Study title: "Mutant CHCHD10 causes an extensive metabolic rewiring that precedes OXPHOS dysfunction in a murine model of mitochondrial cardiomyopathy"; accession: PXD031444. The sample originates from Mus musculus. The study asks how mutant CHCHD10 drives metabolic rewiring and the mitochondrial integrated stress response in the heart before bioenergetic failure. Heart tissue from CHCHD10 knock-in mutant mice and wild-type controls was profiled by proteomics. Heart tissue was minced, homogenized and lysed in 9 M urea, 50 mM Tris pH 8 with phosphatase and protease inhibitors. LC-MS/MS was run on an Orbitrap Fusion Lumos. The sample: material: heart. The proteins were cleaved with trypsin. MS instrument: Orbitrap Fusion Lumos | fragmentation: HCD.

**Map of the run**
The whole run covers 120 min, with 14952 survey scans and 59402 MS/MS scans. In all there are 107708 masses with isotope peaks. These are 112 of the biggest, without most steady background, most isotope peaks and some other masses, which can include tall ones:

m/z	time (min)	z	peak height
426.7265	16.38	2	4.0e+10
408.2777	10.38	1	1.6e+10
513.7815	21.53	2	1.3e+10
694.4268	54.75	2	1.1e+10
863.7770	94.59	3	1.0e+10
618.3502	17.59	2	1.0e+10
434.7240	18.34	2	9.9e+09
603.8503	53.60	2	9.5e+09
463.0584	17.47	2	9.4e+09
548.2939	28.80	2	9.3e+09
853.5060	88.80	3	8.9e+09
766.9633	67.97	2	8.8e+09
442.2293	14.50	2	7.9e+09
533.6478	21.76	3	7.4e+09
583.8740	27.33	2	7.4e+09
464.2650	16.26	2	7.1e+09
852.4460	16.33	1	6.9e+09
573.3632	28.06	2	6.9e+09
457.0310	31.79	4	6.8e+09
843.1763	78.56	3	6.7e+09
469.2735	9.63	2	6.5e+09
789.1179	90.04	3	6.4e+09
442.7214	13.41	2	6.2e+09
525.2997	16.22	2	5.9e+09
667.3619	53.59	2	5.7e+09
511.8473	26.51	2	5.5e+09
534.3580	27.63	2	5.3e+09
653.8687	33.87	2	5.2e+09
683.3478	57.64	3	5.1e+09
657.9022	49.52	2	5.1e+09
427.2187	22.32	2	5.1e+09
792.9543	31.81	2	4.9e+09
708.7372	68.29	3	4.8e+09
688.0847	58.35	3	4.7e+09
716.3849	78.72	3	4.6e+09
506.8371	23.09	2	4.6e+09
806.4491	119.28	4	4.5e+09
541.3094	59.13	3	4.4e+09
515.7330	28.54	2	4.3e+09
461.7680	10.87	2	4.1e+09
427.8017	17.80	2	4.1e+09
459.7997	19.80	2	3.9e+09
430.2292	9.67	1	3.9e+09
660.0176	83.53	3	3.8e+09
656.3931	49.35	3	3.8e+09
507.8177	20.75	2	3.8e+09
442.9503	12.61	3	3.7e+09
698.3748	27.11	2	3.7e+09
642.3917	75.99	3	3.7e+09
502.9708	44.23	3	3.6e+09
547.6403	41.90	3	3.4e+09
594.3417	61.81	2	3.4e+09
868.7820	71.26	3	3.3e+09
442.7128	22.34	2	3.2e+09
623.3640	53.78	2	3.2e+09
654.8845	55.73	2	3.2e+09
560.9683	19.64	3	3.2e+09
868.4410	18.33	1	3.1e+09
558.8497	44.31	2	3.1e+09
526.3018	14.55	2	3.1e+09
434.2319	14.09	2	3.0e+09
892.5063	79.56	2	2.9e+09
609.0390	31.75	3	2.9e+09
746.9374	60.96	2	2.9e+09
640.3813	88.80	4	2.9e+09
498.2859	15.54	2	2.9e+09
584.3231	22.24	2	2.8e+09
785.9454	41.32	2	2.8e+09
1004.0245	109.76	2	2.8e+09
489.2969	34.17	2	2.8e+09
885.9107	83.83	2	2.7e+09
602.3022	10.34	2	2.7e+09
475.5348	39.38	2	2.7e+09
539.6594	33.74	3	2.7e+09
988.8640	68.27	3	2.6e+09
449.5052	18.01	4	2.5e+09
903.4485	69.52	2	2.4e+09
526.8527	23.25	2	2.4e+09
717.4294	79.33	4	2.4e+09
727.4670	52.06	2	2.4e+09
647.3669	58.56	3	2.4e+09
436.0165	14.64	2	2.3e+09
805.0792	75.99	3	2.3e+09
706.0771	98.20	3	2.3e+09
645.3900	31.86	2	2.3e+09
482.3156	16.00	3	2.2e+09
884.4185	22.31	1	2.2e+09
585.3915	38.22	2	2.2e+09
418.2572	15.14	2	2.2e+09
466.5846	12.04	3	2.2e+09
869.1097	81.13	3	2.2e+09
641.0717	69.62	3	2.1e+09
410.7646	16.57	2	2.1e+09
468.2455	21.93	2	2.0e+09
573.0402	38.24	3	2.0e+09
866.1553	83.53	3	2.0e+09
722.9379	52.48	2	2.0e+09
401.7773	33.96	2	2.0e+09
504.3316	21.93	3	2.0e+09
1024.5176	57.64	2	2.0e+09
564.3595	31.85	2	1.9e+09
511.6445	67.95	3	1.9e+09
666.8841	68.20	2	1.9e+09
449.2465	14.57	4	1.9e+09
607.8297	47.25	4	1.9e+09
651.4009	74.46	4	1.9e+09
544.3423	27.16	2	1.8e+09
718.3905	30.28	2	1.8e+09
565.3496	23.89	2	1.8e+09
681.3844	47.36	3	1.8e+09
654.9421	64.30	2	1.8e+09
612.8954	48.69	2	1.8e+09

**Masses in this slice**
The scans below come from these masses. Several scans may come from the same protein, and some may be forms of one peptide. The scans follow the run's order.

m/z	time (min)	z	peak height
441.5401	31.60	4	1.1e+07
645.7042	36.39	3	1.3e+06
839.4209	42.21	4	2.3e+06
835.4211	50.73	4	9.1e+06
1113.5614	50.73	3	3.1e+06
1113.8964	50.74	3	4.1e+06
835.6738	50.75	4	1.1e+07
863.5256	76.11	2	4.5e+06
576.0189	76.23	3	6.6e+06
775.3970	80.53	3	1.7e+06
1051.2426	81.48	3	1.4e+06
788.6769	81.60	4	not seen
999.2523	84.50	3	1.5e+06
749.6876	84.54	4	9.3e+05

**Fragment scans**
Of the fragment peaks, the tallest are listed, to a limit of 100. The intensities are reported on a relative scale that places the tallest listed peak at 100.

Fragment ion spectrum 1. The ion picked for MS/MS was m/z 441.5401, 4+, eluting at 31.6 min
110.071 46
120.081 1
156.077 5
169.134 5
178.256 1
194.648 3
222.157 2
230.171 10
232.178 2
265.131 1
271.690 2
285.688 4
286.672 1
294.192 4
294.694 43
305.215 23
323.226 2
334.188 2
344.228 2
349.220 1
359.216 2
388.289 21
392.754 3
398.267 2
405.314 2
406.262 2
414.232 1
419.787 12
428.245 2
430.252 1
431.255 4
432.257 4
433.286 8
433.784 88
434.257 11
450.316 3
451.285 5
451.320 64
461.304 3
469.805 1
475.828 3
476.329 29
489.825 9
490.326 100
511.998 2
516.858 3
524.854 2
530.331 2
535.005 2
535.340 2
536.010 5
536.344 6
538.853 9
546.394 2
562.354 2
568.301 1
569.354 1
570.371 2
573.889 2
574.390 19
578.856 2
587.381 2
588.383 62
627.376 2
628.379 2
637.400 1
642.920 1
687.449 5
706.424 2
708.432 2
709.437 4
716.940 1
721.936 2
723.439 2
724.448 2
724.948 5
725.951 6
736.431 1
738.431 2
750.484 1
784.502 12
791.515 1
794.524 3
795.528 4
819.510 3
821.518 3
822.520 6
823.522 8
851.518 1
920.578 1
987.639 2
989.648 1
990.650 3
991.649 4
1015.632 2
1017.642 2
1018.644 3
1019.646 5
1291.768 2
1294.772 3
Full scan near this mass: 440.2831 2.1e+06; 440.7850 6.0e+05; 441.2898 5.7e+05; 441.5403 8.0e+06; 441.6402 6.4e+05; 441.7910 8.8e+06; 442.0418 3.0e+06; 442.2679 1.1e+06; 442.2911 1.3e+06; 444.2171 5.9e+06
Labelled peaks:
m/z 490.33: b3++
m/z 433.78: b2++
m/z 451.32: y1+
m/z 588.38: y2+
m/z 110.07: immonium H
m/z 294.69: y2++
m/z 305.22: intact tag
m/z 784.50: y4+
m/z 434.26: b1+
m/z 538.85: b4++
m/z 687.45: y3+
m/z 392.75: y4++
m/z 570.37: y2-H2O+
m/z 546.39: int K(tmtpro)L
m/z 334.19: int PVH
m/z 406.26: a1+
m/z 344.23: y3++
ID: (tmtpro)-EK(tmtpro)LPVHK(tmtpro) 50% / (tmtpro)-EK(tmtpro)IPVHK(tmtpro) 50%

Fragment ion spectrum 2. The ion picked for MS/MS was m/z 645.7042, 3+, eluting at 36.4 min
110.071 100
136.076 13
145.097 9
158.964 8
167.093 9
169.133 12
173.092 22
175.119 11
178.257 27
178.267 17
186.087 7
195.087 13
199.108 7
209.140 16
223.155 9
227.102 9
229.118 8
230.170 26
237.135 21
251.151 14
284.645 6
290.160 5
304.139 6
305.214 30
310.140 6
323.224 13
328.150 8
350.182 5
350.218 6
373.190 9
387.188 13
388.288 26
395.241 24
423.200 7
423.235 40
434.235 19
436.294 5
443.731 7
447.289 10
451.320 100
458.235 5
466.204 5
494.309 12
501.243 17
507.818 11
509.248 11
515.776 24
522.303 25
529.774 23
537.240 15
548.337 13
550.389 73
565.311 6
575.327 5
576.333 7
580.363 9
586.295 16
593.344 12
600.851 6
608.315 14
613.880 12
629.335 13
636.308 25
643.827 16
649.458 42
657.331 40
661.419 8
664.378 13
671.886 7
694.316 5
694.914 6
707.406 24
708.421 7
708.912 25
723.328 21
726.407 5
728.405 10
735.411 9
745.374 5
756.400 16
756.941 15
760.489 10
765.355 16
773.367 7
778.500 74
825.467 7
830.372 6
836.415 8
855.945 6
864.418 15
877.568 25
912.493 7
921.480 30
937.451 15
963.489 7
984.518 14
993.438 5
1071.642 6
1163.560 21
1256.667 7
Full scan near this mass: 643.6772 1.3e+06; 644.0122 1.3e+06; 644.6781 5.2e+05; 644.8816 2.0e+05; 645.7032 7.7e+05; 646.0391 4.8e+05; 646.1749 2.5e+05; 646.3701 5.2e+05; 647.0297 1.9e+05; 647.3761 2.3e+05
Labelled peaks:
m/z 110.07: immonium H
m/z 451.32: y1+
m/z 778.50: y4+
m/z 550.39: y2+
m/z 649.46: y3+
m/z 423.24: b4+
m/z 305.21: intact tag
m/z 921.48: b10+
m/z 877.57: y5+
m/z 522.30: b5+
m/z 707.41: y11++
m/z 395.24: a4+
m/z 529.77: b11++
m/z 173.09: b2+
m/z 237.14: int HV
m/z 209.14: int HV-CO
m/z 643.83: b13++
m/z 756.94: y12++
m/z 251.15: int LH
m/z 195.09: int GH
m/z 664.38: b7+
m/z 593.34: b6+
m/z 494.31: a5+
m/z 507.82: y6++
m/z 760.49: y4-H2O+
m/z 145.10: a2+
m/z 735.41: b8+
m/z 167.09: int GH-CO
m/z 223.16: int LH-CO
m/z 229.12: int VE
m/z 423.20: int EGHV
m/z 671.89: y10++
m/z 825.47: y13++
m/z 600.85: y8++
m/z 1071.64: y7+
m/z 350.22: int LHV
m/z 575.33: b6-H2O+
ID: TALHVAAAEGHVEVVK(tmtpro) 99%

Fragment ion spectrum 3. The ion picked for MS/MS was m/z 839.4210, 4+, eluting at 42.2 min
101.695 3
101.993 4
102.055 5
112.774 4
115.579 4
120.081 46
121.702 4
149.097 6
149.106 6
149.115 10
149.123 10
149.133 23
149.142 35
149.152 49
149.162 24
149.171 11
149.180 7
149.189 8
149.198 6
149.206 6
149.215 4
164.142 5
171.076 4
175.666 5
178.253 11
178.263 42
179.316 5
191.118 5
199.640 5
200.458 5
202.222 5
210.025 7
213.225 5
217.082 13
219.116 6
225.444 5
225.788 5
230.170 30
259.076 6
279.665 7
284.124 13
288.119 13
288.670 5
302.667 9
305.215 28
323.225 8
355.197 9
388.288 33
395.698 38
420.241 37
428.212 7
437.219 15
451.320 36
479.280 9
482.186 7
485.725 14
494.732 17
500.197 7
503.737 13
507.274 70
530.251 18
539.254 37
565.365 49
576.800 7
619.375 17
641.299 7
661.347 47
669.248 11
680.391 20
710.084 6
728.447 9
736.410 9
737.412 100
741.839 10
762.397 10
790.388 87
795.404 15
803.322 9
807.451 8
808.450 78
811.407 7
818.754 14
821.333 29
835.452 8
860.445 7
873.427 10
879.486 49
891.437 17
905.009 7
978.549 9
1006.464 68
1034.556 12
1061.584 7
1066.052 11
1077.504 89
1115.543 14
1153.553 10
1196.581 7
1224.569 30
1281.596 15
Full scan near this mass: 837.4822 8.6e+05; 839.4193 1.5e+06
Labelled peaks:
m/z 737.41: y4+
m/z 1077.50: b8+
m/z 790.39: b5+
m/z 808.45: y5+
m/z 507.27: b2+
m/z 1006.46: b7+
m/z 565.37: y2+
m/z 879.49: y6+
m/z 661.35: b4+
m/z 120.08: immonium F
m/z 420.24: b1+
m/z 451.32: y1+
m/z 1224.57: b9+
m/z 305.22: intact tag
m/z 680.39: y3+
m/z 891.44: b6+
m/z 619.38: int EGK(tmtpro)
m/z 1281.60: b10+
m/z 1115.54: b16++
m/z 284.12: int PGE
m/z 217.08: int TD
m/z 288.12: int GET
m/z 1066.05: y15++
m/z 762.40: a5+
m/z 873.43: b6-H2O+
m/z 479.28: a2+
m/z 978.55: y7+
m/z 835.45: y10-NH3++
m/z 500.20: int PGETD
m/z 1196.58: a9+
m/z 102.06: immonium E
ID: (tmtpro)-DSPGETDAFGNSEGK(tmtpro)EM(ox)VAAGDNK(tmtpro) 99%

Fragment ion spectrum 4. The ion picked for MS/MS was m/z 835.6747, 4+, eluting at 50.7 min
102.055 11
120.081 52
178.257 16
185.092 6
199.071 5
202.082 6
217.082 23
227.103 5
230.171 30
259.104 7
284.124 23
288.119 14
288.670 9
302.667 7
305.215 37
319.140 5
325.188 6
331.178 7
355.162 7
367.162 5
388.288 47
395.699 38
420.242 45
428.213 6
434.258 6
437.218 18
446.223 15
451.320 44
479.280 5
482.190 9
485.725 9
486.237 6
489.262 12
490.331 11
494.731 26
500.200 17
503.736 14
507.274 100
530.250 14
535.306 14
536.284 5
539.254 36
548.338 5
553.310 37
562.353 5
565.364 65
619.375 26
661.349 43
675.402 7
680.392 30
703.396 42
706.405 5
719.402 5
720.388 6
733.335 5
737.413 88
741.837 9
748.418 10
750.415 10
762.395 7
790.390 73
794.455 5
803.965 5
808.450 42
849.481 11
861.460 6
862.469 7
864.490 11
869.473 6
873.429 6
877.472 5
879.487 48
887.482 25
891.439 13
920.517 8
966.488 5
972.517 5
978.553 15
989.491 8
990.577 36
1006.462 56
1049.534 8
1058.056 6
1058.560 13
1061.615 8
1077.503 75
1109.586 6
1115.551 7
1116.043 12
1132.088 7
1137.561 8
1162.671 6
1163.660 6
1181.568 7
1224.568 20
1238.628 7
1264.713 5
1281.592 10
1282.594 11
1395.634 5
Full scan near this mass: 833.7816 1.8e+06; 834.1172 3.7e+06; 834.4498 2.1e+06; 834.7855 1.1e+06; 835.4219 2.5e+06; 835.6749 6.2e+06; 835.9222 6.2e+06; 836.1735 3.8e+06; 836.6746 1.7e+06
Labelled peaks:
m/z 507.27: b2+
m/z 737.41: y4+
m/z 1077.50: b8+
m/z 790.39: b5+
m/z 565.36: y2+
m/z 1006.46: b7+
m/z 120.08: immonium F
m/z 879.49: y6+
m/z 420.24: b1+
m/z 451.32: y1+
m/z 661.35: b4+
m/z 808.45: y5+
m/z 305.22: intact tag
m/z 680.39: y3+
m/z 619.38: int EGK(tmtpro)
m/z 284.12: int PGE
m/z 217.08: int TD
m/z 1224.57: b9+
m/z 500.20: int PGETD
m/z 978.55: y7+
m/z 288.12: int GET
m/z 1058.56: y15++ M+1
m/z 891.44: b6+
m/z 489.26: b2-H2O+
m/z 490.33: int GK(tmtpro)
m/z 864.49: y11++
m/z 1282.59: b10+ M+1
m/z 102.06: immonium E
m/z 1281.59: b10+
m/z 748.42: int EGK(tmtpro)E
m/z 750.42: int GK(tmtpro)EM
m/z 1049.53: y15-NH3++
m/z 1115.55: b16++
m/z 259.10: int GNS
m/z 762.40: a5+
m/z 1238.63: y9+
m/z 873.43: b6-H2O+
m/z 1058.06: y15++
m/z 720.39: y4-NH3+
m/z 185.09: int SP
m/z 202.08: int NS
m/z 1109.59: y8+
m/z 199.07: int TD-H2O
m/z 1395.63: b11+
m/z 562.35: int K(tmtpro)E
m/z 972.52: y13++
m/z 319.14: int FGN
m/z 548.34: y2-NH3+
m/z 479.28: a2+
m/z 706.41: int SEGK(tmtpro)
m/z 719.40: y4-H2O+
ID: (tmtpro)-DSPGETDAFGNSEGK(tmtpro)EMVAAGDNK(tmtpro) as its M+1 isotope 98%

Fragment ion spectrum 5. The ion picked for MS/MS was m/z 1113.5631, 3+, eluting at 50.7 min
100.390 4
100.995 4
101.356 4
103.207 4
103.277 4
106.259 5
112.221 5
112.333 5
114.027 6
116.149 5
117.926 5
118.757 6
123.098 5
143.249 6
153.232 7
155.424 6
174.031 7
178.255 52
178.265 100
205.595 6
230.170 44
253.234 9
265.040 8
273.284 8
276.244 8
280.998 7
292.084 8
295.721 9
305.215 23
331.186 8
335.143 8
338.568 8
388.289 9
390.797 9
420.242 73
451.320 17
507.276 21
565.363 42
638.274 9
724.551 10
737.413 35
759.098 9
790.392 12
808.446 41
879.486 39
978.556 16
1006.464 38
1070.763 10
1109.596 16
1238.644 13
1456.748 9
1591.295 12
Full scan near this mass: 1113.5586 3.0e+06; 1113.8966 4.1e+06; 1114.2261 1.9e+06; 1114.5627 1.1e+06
Relative to scan 3, this peptide measures about 15.99 Da lighter. The peaks in common include scan 3's b5+, b7+, y1+, y2+, y4+, y5+, y6+ and y7+.
Labelled peaks:
m/z 420.24: b1+
m/z 565.36: y2+
m/z 808.45: y5+
m/z 879.49: y6+
m/z 1006.46: b7+
m/z 737.41: y4+
m/z 305.22: intact tag
m/z 507.28: b2+
m/z 451.32: y1+
m/z 1109.60: y8+
m/z 978.56: y7+
m/z 1238.64: y9+
m/z 790.39: b5+
ID: (tmtpro)-DSPGETDAFGNSEGK(tmtpro)EMVAAGDNK(tmtpro) 99%

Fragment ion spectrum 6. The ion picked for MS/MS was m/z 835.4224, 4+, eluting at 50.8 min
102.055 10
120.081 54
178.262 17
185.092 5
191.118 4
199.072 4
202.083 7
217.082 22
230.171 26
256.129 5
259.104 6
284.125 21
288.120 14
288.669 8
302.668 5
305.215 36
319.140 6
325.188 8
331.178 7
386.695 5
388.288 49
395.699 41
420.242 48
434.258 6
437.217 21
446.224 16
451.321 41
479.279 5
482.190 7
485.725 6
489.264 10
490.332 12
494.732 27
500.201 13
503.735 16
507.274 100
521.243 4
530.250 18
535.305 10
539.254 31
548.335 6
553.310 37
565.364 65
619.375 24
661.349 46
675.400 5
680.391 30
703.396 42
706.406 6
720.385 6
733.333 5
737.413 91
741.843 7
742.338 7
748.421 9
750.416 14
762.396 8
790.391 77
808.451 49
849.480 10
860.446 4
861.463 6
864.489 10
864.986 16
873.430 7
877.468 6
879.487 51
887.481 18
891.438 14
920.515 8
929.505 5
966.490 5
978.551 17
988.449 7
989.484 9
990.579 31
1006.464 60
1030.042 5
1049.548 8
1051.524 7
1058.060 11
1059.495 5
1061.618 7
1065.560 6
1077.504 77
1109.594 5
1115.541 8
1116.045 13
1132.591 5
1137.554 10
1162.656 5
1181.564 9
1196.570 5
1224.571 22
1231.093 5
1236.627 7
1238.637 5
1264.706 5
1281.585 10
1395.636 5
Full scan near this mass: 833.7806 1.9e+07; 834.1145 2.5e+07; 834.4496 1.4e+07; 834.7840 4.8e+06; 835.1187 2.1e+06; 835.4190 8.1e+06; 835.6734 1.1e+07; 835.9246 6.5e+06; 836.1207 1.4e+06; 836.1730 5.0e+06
Same neutral mass as scan 5, at another charge and at about the same time. The peaks in common include that scan's y1+, y2+, y4+, y5+, y6+, y7+, y8+ and y9+.
Labelled peaks:
m/z 507.27: b2+
m/z 737.41: y4+
m/z 1077.50: b8+
m/z 790.39: b5+
m/z 565.36: y2+
m/z 1006.46: b7+
m/z 120.08: immonium F
m/z 879.49: y6+
m/z 808.45: y5+
m/z 420.24: b1+
m/z 661.35: b4+
m/z 451.32: y1+
m/z 305.22: intact tag
m/z 680.39: y3+
m/z 619.38: int EGK(tmtpro)
m/z 1224.57: b9+
m/z 217.08: int TD
m/z 284.13: int PGE
m/z 978.55: y7+
m/z 864.99: y11++ M+1
m/z 891.44: b6+
m/z 288.12: int GET
m/z 750.42: int GK(tmtpro)EM
m/z 1116.05: b16++ M+1
m/z 500.20: int PGETD
m/z 490.33: int GK(tmtpro)
m/z 1058.06: y15++
m/z 1281.59: b10+
m/z 864.49: y11++
m/z 489.26: b2-H2O+
m/z 102.06: immonium E
m/z 748.42: int EGK(tmtpro)E
m/z 762.40: a5+
m/z 1049.55: y15-NH3++
m/z 1115.54: b16++
m/z 988.45: b7-H2O+
m/z 202.08: int NS
m/z 873.43: b6-H2O+
m/z 319.14: int FGN
m/z 259.10: int GNS
m/z 720.39: y4-NH3+
m/z 706.41: int SEGK(tmtpro)
m/z 548.34: y2-NH3+
m/z 1109.59: y8+
m/z 1196.57: a9+
m/z 185.09: int SP
m/z 1238.64: y9+
m/z 1059.50: b8-H2O+
m/z 1395.64: b11+
m/z 479.28: a2+
m/z 199.07: int TD-H2O
ID: (tmtpro)-DSPGETDAFGNSEGK(tmtpro)EMVAAGDNK(tmtpro) 99%
Further peaks fit a co-eluting peptide: (tmtpro)-ETPAPSPEGATTAPVQIPPSPR, 3+, precursor 835.45. Ions: b2+ 535.31, y5+ 553.31, b4+ 703.40, b6+ 887.48, y9+ 990.58, y10+ 1061.62, y11+ 1162.66

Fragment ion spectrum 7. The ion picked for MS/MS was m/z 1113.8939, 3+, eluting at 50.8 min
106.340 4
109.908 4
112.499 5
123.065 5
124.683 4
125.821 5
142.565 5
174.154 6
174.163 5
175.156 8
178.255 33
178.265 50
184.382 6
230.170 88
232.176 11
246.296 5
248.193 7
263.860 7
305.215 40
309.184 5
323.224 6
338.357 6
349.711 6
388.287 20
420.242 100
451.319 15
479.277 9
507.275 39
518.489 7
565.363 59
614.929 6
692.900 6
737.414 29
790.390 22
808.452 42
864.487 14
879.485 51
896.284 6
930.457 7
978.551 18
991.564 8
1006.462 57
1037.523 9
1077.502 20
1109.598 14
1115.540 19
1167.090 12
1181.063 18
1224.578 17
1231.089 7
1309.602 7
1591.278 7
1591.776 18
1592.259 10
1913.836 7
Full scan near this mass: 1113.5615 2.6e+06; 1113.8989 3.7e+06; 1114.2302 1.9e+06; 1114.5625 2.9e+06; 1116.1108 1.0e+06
Labelled peaks:
m/z 420.24: b1+
m/z 565.36: y2+
m/z 1006.46: b7+
m/z 879.49: y6+
m/z 808.45: y5+
m/z 305.22: intact tag
m/z 507.28: b2+
m/z 737.41: y4+
m/z 790.39: b5+
m/z 1077.50: b8+
m/z 1115.54: b16++
m/z 978.55: y7+
m/z 1181.06: b17++
m/z 1224.58: b9+
m/z 451.32: y1+
m/z 1109.60: y8+
m/z 864.49: y11++
m/z 1167.09: y17++
m/z 479.28: a2+
ID: (tmtpro)-DSPGETDAFGNSEGK(tmtpro)EMVAAGDNK(tmtpro) as its M+1 isotope 99%

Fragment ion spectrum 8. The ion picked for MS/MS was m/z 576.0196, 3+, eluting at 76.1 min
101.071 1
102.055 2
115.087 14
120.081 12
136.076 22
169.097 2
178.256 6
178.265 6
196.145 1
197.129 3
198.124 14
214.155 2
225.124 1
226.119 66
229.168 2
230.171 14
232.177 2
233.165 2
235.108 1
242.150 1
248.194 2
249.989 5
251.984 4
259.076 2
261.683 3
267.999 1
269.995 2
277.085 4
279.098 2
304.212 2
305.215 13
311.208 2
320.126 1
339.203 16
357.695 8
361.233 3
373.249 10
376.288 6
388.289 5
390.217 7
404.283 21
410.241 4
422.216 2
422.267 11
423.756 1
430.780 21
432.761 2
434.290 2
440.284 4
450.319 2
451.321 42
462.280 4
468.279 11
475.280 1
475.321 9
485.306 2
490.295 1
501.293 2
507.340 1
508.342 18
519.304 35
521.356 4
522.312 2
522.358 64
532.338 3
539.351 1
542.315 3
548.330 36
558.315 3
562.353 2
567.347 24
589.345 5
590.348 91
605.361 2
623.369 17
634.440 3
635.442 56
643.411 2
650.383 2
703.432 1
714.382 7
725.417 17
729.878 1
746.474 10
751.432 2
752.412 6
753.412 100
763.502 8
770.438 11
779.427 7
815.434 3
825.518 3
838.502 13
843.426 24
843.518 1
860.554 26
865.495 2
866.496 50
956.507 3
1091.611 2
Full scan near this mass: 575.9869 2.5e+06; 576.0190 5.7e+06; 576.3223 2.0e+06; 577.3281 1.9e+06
Labelled peaks:
m/z 753.41: b4+
m/z 590.35: b3+
m/z 226.12: int PQ
m/z 522.36: y2+
m/z 635.44: y3+
m/z 866.50: b5+
m/z 451.32: y1+
m/z 860.55: y5+
m/z 136.08: immonium Y
m/z 404.28: b1+
m/z 430.78: y5++
m/z 725.42: a4+
m/z 339.20: int IPQ
m/z 198.12: int PQ-CO
m/z 838.50: a5+
m/z 305.22: intact tag
m/z 422.27: y5-NH3++
m/z 746.47: y4-NH3+
m/z 475.32: b2+
m/z 763.50: y4+
m/z 376.29: a1+
m/z 410.24: int PQLA
m/z 261.68: y2++
m/z 214.16: int QL-CO
m/z 279.10: int DY
m/z 562.35: a3+
m/z 1091.61: b7+
m/z 434.29: y1-NH3+
m/z 242.15: int QL
m/z 101.07: immonium Q
ID: (tmtpro)-VADYIPQLAK(tmtpro) 99%

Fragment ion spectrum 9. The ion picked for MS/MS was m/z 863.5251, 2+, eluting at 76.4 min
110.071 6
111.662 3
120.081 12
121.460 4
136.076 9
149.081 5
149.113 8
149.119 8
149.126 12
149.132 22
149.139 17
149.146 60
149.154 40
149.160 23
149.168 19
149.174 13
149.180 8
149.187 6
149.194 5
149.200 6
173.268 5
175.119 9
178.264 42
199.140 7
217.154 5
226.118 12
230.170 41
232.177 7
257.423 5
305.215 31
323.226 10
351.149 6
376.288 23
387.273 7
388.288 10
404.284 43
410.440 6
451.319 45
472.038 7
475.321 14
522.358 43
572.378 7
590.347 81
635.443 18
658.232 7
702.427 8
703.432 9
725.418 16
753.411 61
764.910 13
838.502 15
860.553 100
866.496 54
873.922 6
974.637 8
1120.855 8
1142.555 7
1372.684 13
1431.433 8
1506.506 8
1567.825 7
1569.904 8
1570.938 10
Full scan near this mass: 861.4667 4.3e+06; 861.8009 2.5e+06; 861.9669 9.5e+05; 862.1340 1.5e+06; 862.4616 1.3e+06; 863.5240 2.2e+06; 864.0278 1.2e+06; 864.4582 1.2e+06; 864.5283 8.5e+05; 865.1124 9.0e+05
The same neutral mass as scan 8, at another charge and at about the same time. The peaks in common include that scan's b2+, b3+, b4+, b5+, y1+, y2+, y3+ and y5+.
Labelled peaks:
m/z 860.55: y5+
m/z 590.35: b3+
m/z 753.41: b4+
m/z 866.50: b5+
m/z 451.32: y1+
m/z 404.28: b1+
m/z 522.36: y2+
m/z 305.22: intact tag
m/z 376.29: a1+
m/z 635.44: y3+
m/z 725.42: a4+
m/z 838.50: a5+
m/z 475.32: b2+
m/z 226.12: int PQ
m/z 136.08: immonium Y
ID: (tmtpro)-VADYIPQLAK(tmtpro) 99%

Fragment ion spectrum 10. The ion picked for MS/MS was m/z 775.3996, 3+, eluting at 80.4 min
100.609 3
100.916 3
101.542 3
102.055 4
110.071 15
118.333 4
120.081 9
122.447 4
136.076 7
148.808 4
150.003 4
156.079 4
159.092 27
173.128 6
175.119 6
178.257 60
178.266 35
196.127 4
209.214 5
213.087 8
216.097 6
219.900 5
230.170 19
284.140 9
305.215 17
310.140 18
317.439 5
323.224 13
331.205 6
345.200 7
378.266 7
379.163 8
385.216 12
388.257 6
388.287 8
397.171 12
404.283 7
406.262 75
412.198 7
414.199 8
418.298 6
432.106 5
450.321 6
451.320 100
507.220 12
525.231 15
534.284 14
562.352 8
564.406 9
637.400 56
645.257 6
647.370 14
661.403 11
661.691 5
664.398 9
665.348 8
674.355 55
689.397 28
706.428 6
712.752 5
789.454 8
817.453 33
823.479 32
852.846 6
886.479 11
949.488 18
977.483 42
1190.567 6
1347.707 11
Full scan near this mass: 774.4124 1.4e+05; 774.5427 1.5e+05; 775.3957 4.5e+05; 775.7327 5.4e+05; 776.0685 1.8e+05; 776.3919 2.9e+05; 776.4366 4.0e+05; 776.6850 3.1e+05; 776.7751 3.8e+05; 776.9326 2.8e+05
Labelled peaks:
m/z 451.32: y1+
m/z 406.26: b1+
m/z 637.40: y2+
m/z 674.36: y8++
m/z 977.48: b5+
m/z 817.45: b4+
m/z 823.48: y3+
m/z 689.40: b3+
m/z 159.09: immonium W
m/z 949.49: a5+
m/z 310.14: int PPD
m/z 305.22: intact tag
m/z 525.23: int PPDSQ
m/z 397.17: int PPDS
m/z 661.40: a3+
m/z 1347.71: y8+
m/z 284.14: int PW
m/z 665.35: y8-H2O++
m/z 789.45: a4+
m/z 213.09: int PD
m/z 412.20: int PWQ
m/z 378.27: a1+
m/z 216.10: int SQ
ID: (tmtpro)-TPWQC(cam)PPDSQWWK(tmtpro) 99%

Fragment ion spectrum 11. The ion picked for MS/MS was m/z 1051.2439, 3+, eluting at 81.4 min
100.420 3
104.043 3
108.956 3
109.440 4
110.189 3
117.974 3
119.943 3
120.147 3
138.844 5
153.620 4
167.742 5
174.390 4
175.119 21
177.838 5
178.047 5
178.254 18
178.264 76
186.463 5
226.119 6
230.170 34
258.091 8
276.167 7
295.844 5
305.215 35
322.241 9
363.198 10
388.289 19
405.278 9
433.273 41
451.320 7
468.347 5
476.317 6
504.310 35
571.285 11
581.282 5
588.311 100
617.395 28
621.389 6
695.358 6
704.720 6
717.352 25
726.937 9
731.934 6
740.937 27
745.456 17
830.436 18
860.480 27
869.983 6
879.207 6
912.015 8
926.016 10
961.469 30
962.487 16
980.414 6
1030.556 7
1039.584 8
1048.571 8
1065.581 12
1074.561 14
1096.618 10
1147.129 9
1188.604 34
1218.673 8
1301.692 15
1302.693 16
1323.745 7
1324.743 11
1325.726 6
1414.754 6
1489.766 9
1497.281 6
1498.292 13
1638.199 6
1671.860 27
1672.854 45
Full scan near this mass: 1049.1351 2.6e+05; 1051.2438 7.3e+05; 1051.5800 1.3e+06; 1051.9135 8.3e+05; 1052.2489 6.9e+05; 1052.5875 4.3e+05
Labelled peaks:
m/z 588.31: y5+
m/z 1672.85: y14+ M+1
m/z 433.27: b1+
m/z 305.22: intact tag
m/z 504.31: b2+
m/z 1188.60: y10+
m/z 961.47: y8+
m/z 617.40: b3+
m/z 860.48: b5+
m/z 1671.86: y14+
m/z 740.94: b8++
m/z 717.35: y6+
m/z 175.12: y1+
m/z 830.44: y7+
m/z 745.46: b4+
m/z 1302.69: y11+ M+1
m/z 1301.69: y11+
m/z 1074.56: y9+
m/z 571.29: y5-NH3+
m/z 926.02: b11++
m/z 363.20: y3+
m/z 405.28: a1+
m/z 1039.58: b13++
m/z 258.09: int PC(cam)
m/z 1048.57: b7+
m/z 1030.56: b7-H2O+
m/z 276.17: y2+
m/z 731.93: b8-H2O++
m/z 621.39: int TSK(tmtpro)
m/z 226.12: int PQ
m/z 476.32: a2+
ID: (tmtpro)-QALQDTSK(tmtpro)PC(cam)LLNIMIEPQSTR 99%

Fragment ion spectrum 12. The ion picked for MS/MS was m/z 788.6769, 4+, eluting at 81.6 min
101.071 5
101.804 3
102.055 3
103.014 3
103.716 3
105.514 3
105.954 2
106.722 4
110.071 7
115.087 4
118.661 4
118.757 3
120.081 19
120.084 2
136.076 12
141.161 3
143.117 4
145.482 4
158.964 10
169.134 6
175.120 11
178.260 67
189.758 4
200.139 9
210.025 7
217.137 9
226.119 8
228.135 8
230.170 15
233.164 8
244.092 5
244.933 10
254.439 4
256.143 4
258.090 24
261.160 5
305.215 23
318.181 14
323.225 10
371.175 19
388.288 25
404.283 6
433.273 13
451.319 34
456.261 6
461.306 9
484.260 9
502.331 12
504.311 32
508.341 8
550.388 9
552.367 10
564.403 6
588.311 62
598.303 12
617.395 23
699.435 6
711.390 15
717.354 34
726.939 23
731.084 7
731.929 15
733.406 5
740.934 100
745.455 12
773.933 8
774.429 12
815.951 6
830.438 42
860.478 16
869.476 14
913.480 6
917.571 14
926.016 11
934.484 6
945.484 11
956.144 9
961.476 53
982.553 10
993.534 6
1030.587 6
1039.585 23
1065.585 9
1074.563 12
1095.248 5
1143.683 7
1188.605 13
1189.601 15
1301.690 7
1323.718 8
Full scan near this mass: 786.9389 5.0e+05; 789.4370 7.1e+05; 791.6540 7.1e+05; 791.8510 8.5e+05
Same neutral mass as scan 11, at another charge and at about the same time. Recurring here: that scan's y1+, y5+, y6+, y7+, y8+, y9+, y10+ and y11+.
Labelled peaks:
m/z 740.93: b8++
m/z 588.31: y5+
m/z 961.48: y8+
m/z 830.44: y7+
m/z 717.35: y6+
m/z 504.31: b2+
m/z 258.09: int PC(cam)
m/z 617.40: b3+
m/z 305.22: intact tag
m/z 1039.59: b13++
m/z 371.18: int PC(cam)L
m/z 860.48: b5+
m/z 731.93: b8-H2O++
m/z 1189.60: y10+ M+1
m/z 711.39: int PC(cam)LLNI
m/z 869.48: b10++
m/z 433.27: b1+
m/z 1188.61: y10+
m/z 1074.56: y9+
m/z 745.46: b4+
m/z 598.30: int PC(cam)LLN
m/z 926.02: b11++
m/z 175.12: y1+
m/z 982.55: b12++
m/z 484.26: int PC(cam)LL
m/z 200.14: int LN-CO
m/z 226.12: int PQ
m/z 228.14: int LN
m/z 1301.69: y11+
m/z 244.09: int QD
m/z 101.07: immonium Q
m/z 102.06: immonium E
ID: (tmtpro)-QALQDTSK(tmtpro)PC(cam)LLNIMIEPQSTR 90%

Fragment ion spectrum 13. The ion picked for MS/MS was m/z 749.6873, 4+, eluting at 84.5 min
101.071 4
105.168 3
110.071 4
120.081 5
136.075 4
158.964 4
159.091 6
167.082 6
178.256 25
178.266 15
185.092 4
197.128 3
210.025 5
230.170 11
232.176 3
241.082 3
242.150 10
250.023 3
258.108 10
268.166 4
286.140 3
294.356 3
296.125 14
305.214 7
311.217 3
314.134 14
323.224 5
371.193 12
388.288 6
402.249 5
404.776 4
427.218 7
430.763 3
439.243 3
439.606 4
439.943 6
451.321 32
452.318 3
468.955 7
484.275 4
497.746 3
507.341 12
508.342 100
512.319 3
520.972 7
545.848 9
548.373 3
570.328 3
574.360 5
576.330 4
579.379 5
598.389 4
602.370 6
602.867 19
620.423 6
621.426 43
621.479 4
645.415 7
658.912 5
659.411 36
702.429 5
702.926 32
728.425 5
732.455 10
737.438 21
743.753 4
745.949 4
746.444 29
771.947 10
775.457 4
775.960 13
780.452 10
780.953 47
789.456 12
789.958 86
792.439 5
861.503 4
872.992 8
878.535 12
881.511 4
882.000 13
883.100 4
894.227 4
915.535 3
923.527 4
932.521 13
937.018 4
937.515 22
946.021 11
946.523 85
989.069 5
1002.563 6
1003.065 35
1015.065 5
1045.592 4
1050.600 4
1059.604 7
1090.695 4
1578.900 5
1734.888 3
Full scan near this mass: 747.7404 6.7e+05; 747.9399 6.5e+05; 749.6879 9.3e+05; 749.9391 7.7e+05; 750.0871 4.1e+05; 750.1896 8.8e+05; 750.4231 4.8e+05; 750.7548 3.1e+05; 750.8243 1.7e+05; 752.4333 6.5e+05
Labelled peaks:
m/z 508.34: y2+
m/z 789.96: b12++
m/z 946.52: b15++
m/z 780.95: b12-H2O++
m/z 621.43: y3+
m/z 659.41: b9++
m/z 1003.07: b16++
m/z 451.32: y1+
m/z 702.93: b10++
m/z 746.44: b11++
m/z 937.52: b15-H2O++
m/z 737.44: b11-H2O++
m/z 602.87: b8++
m/z 314.13: int PSE
m/z 296.13: int PSE-H2O
m/z 882.00: b14++
m/z 878.54: y5+
m/z 371.19: int LQE
m/z 258.11: int QE
m/z 732.46: y4-H2O+
m/z 242.15: int LQ
m/z 545.85: b6++
m/z 872.99: b14-H2O++
m/z 305.21: intact tag
m/z 1059.60: b17++
m/z 427.22: int PSEI
m/z 167.08: int SP-H2O
m/z 1578.90: b12+
m/z 574.36: b7++
m/z 185.09: int SP
m/z 1050.60: b17-H2O++
m/z 101.07: immonium Q
m/z 484.28: int EILQ
m/z 1090.70: b6+
m/z 861.50: y5-NH3+
m/z 311.22: y3++
m/z 430.76: y5-H2O++
ID: (tmtpro)-AK(tmtpro)GPGAGGLSSSPSEILQELGK(tmtpro) 99%

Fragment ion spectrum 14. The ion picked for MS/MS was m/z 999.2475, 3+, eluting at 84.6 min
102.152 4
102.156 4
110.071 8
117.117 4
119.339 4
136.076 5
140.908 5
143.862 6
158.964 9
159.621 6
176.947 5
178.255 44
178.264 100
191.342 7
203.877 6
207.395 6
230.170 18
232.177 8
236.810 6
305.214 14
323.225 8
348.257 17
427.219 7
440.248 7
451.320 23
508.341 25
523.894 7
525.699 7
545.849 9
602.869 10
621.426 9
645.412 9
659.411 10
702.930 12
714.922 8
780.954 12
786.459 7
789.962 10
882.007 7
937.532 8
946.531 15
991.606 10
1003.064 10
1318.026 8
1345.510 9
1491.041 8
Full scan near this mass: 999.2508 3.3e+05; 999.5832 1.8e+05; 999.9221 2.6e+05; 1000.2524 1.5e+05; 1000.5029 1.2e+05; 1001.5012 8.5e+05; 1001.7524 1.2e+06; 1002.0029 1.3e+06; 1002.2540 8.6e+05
Same neutral mass as scan 13, in a different charge state and at about the same time. The peaks in common include scan 13's b10++, b12++, b14++, b15++, b16++, y1+, y2+ and y3+.
Labelled peaks:
m/z 508.34: y2+
m/z 451.32: y1+
m/z 348.26: a1+
m/z 946.53: b15++
m/z 305.21: intact tag
m/z 702.93: b10++
m/z 780.95: b12-H2O++
m/z 789.96: b12++
m/z 991.61: y6+
m/z 659.41: b9++
m/z 602.87: b8++
m/z 1003.06: b16++
m/z 621.43: y3+
m/z 545.85: b6++
m/z 937.53: b15-H2O++
m/z 882.01: b14++
m/z 427.22: int PSEI
ID: (tmtpro)-AK(tmtpro)GPGAGGLSSSPSEILQELGK(tmtpro) 99%

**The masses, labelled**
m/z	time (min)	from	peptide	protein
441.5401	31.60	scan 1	(tmtpro)-EK(tmtpro)LPVHK(tmtpro) (I or L uncertain)	Gls (or a close relative)
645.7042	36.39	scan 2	TALHVAAAEGHVEVVK(tmtpro)	Gls
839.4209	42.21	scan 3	(tmtpro)-DSPGETDAFGNSEGK(tmtpro)EM(ox)VAAGDNK(tmtpro)	Gls
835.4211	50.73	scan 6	(tmtpro)-DSPGETDAFGNSEGK(tmtpro)EMVAAGDNK(tmtpro)	Gls
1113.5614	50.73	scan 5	(tmtpro)-DSPGETDAFGNSEGK(tmtpro)EMVAAGDNK(tmtpro)	Gls
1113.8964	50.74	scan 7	(tmtpro)-DSPGETDAFGNSEGK(tmtpro)EMVAAGDNK(tmtpro) as its M+1 isotope	Gls
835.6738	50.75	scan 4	(tmtpro)-DSPGETDAFGNSEGK(tmtpro)EMVAAGDNK(tmtpro) as its M+1 isotope	Gls
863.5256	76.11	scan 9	(tmtpro)-VADYIPQLAK(tmtpro)	Gls
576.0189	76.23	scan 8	(tmtpro)-VADYIPQLAK(tmtpro)	Gls
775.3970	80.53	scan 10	(tmtpro)-TPWQC(cam)PPDSQWWK(tmtpro)	Hacl1
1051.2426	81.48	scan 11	(tmtpro)-QALQDTSK(tmtpro)PC(cam)LLNIMIEPQSTR	Hacl1
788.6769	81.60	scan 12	(tmtpro)-QALQDTSK(tmtpro)PC(cam)LLNIMIEPQSTR	Hacl1
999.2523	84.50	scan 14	(tmtpro)-AK(tmtpro)GPGAGGLSSSPSEILQELGK(tmtpro)	Gls
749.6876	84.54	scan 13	(tmtpro)-AK(tmtpro)GPGAGGLSSSPSEILQELGK(tmtpro)	Gls

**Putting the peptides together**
- Scans 1, 2, 3, 4, 5, 6, 7, 8, 9, 13 and 14: 5 peptides of Glutaminase kidney isoform, mitochondrial (Gls, D3Z7P3). These scans cover residues 64-85, 112-135, 157-163, 251-260 and 593-608 of its 674 residues. 1 of the peptides could also come from a close relative.
- Scans 10, 11 and 12: 2 peptides of 2-hydroxyacyl-CoA lyase 1 (Hacl1, Q9QXE0). These scans cover residues 342-354 and 547-568 of its 581 residues.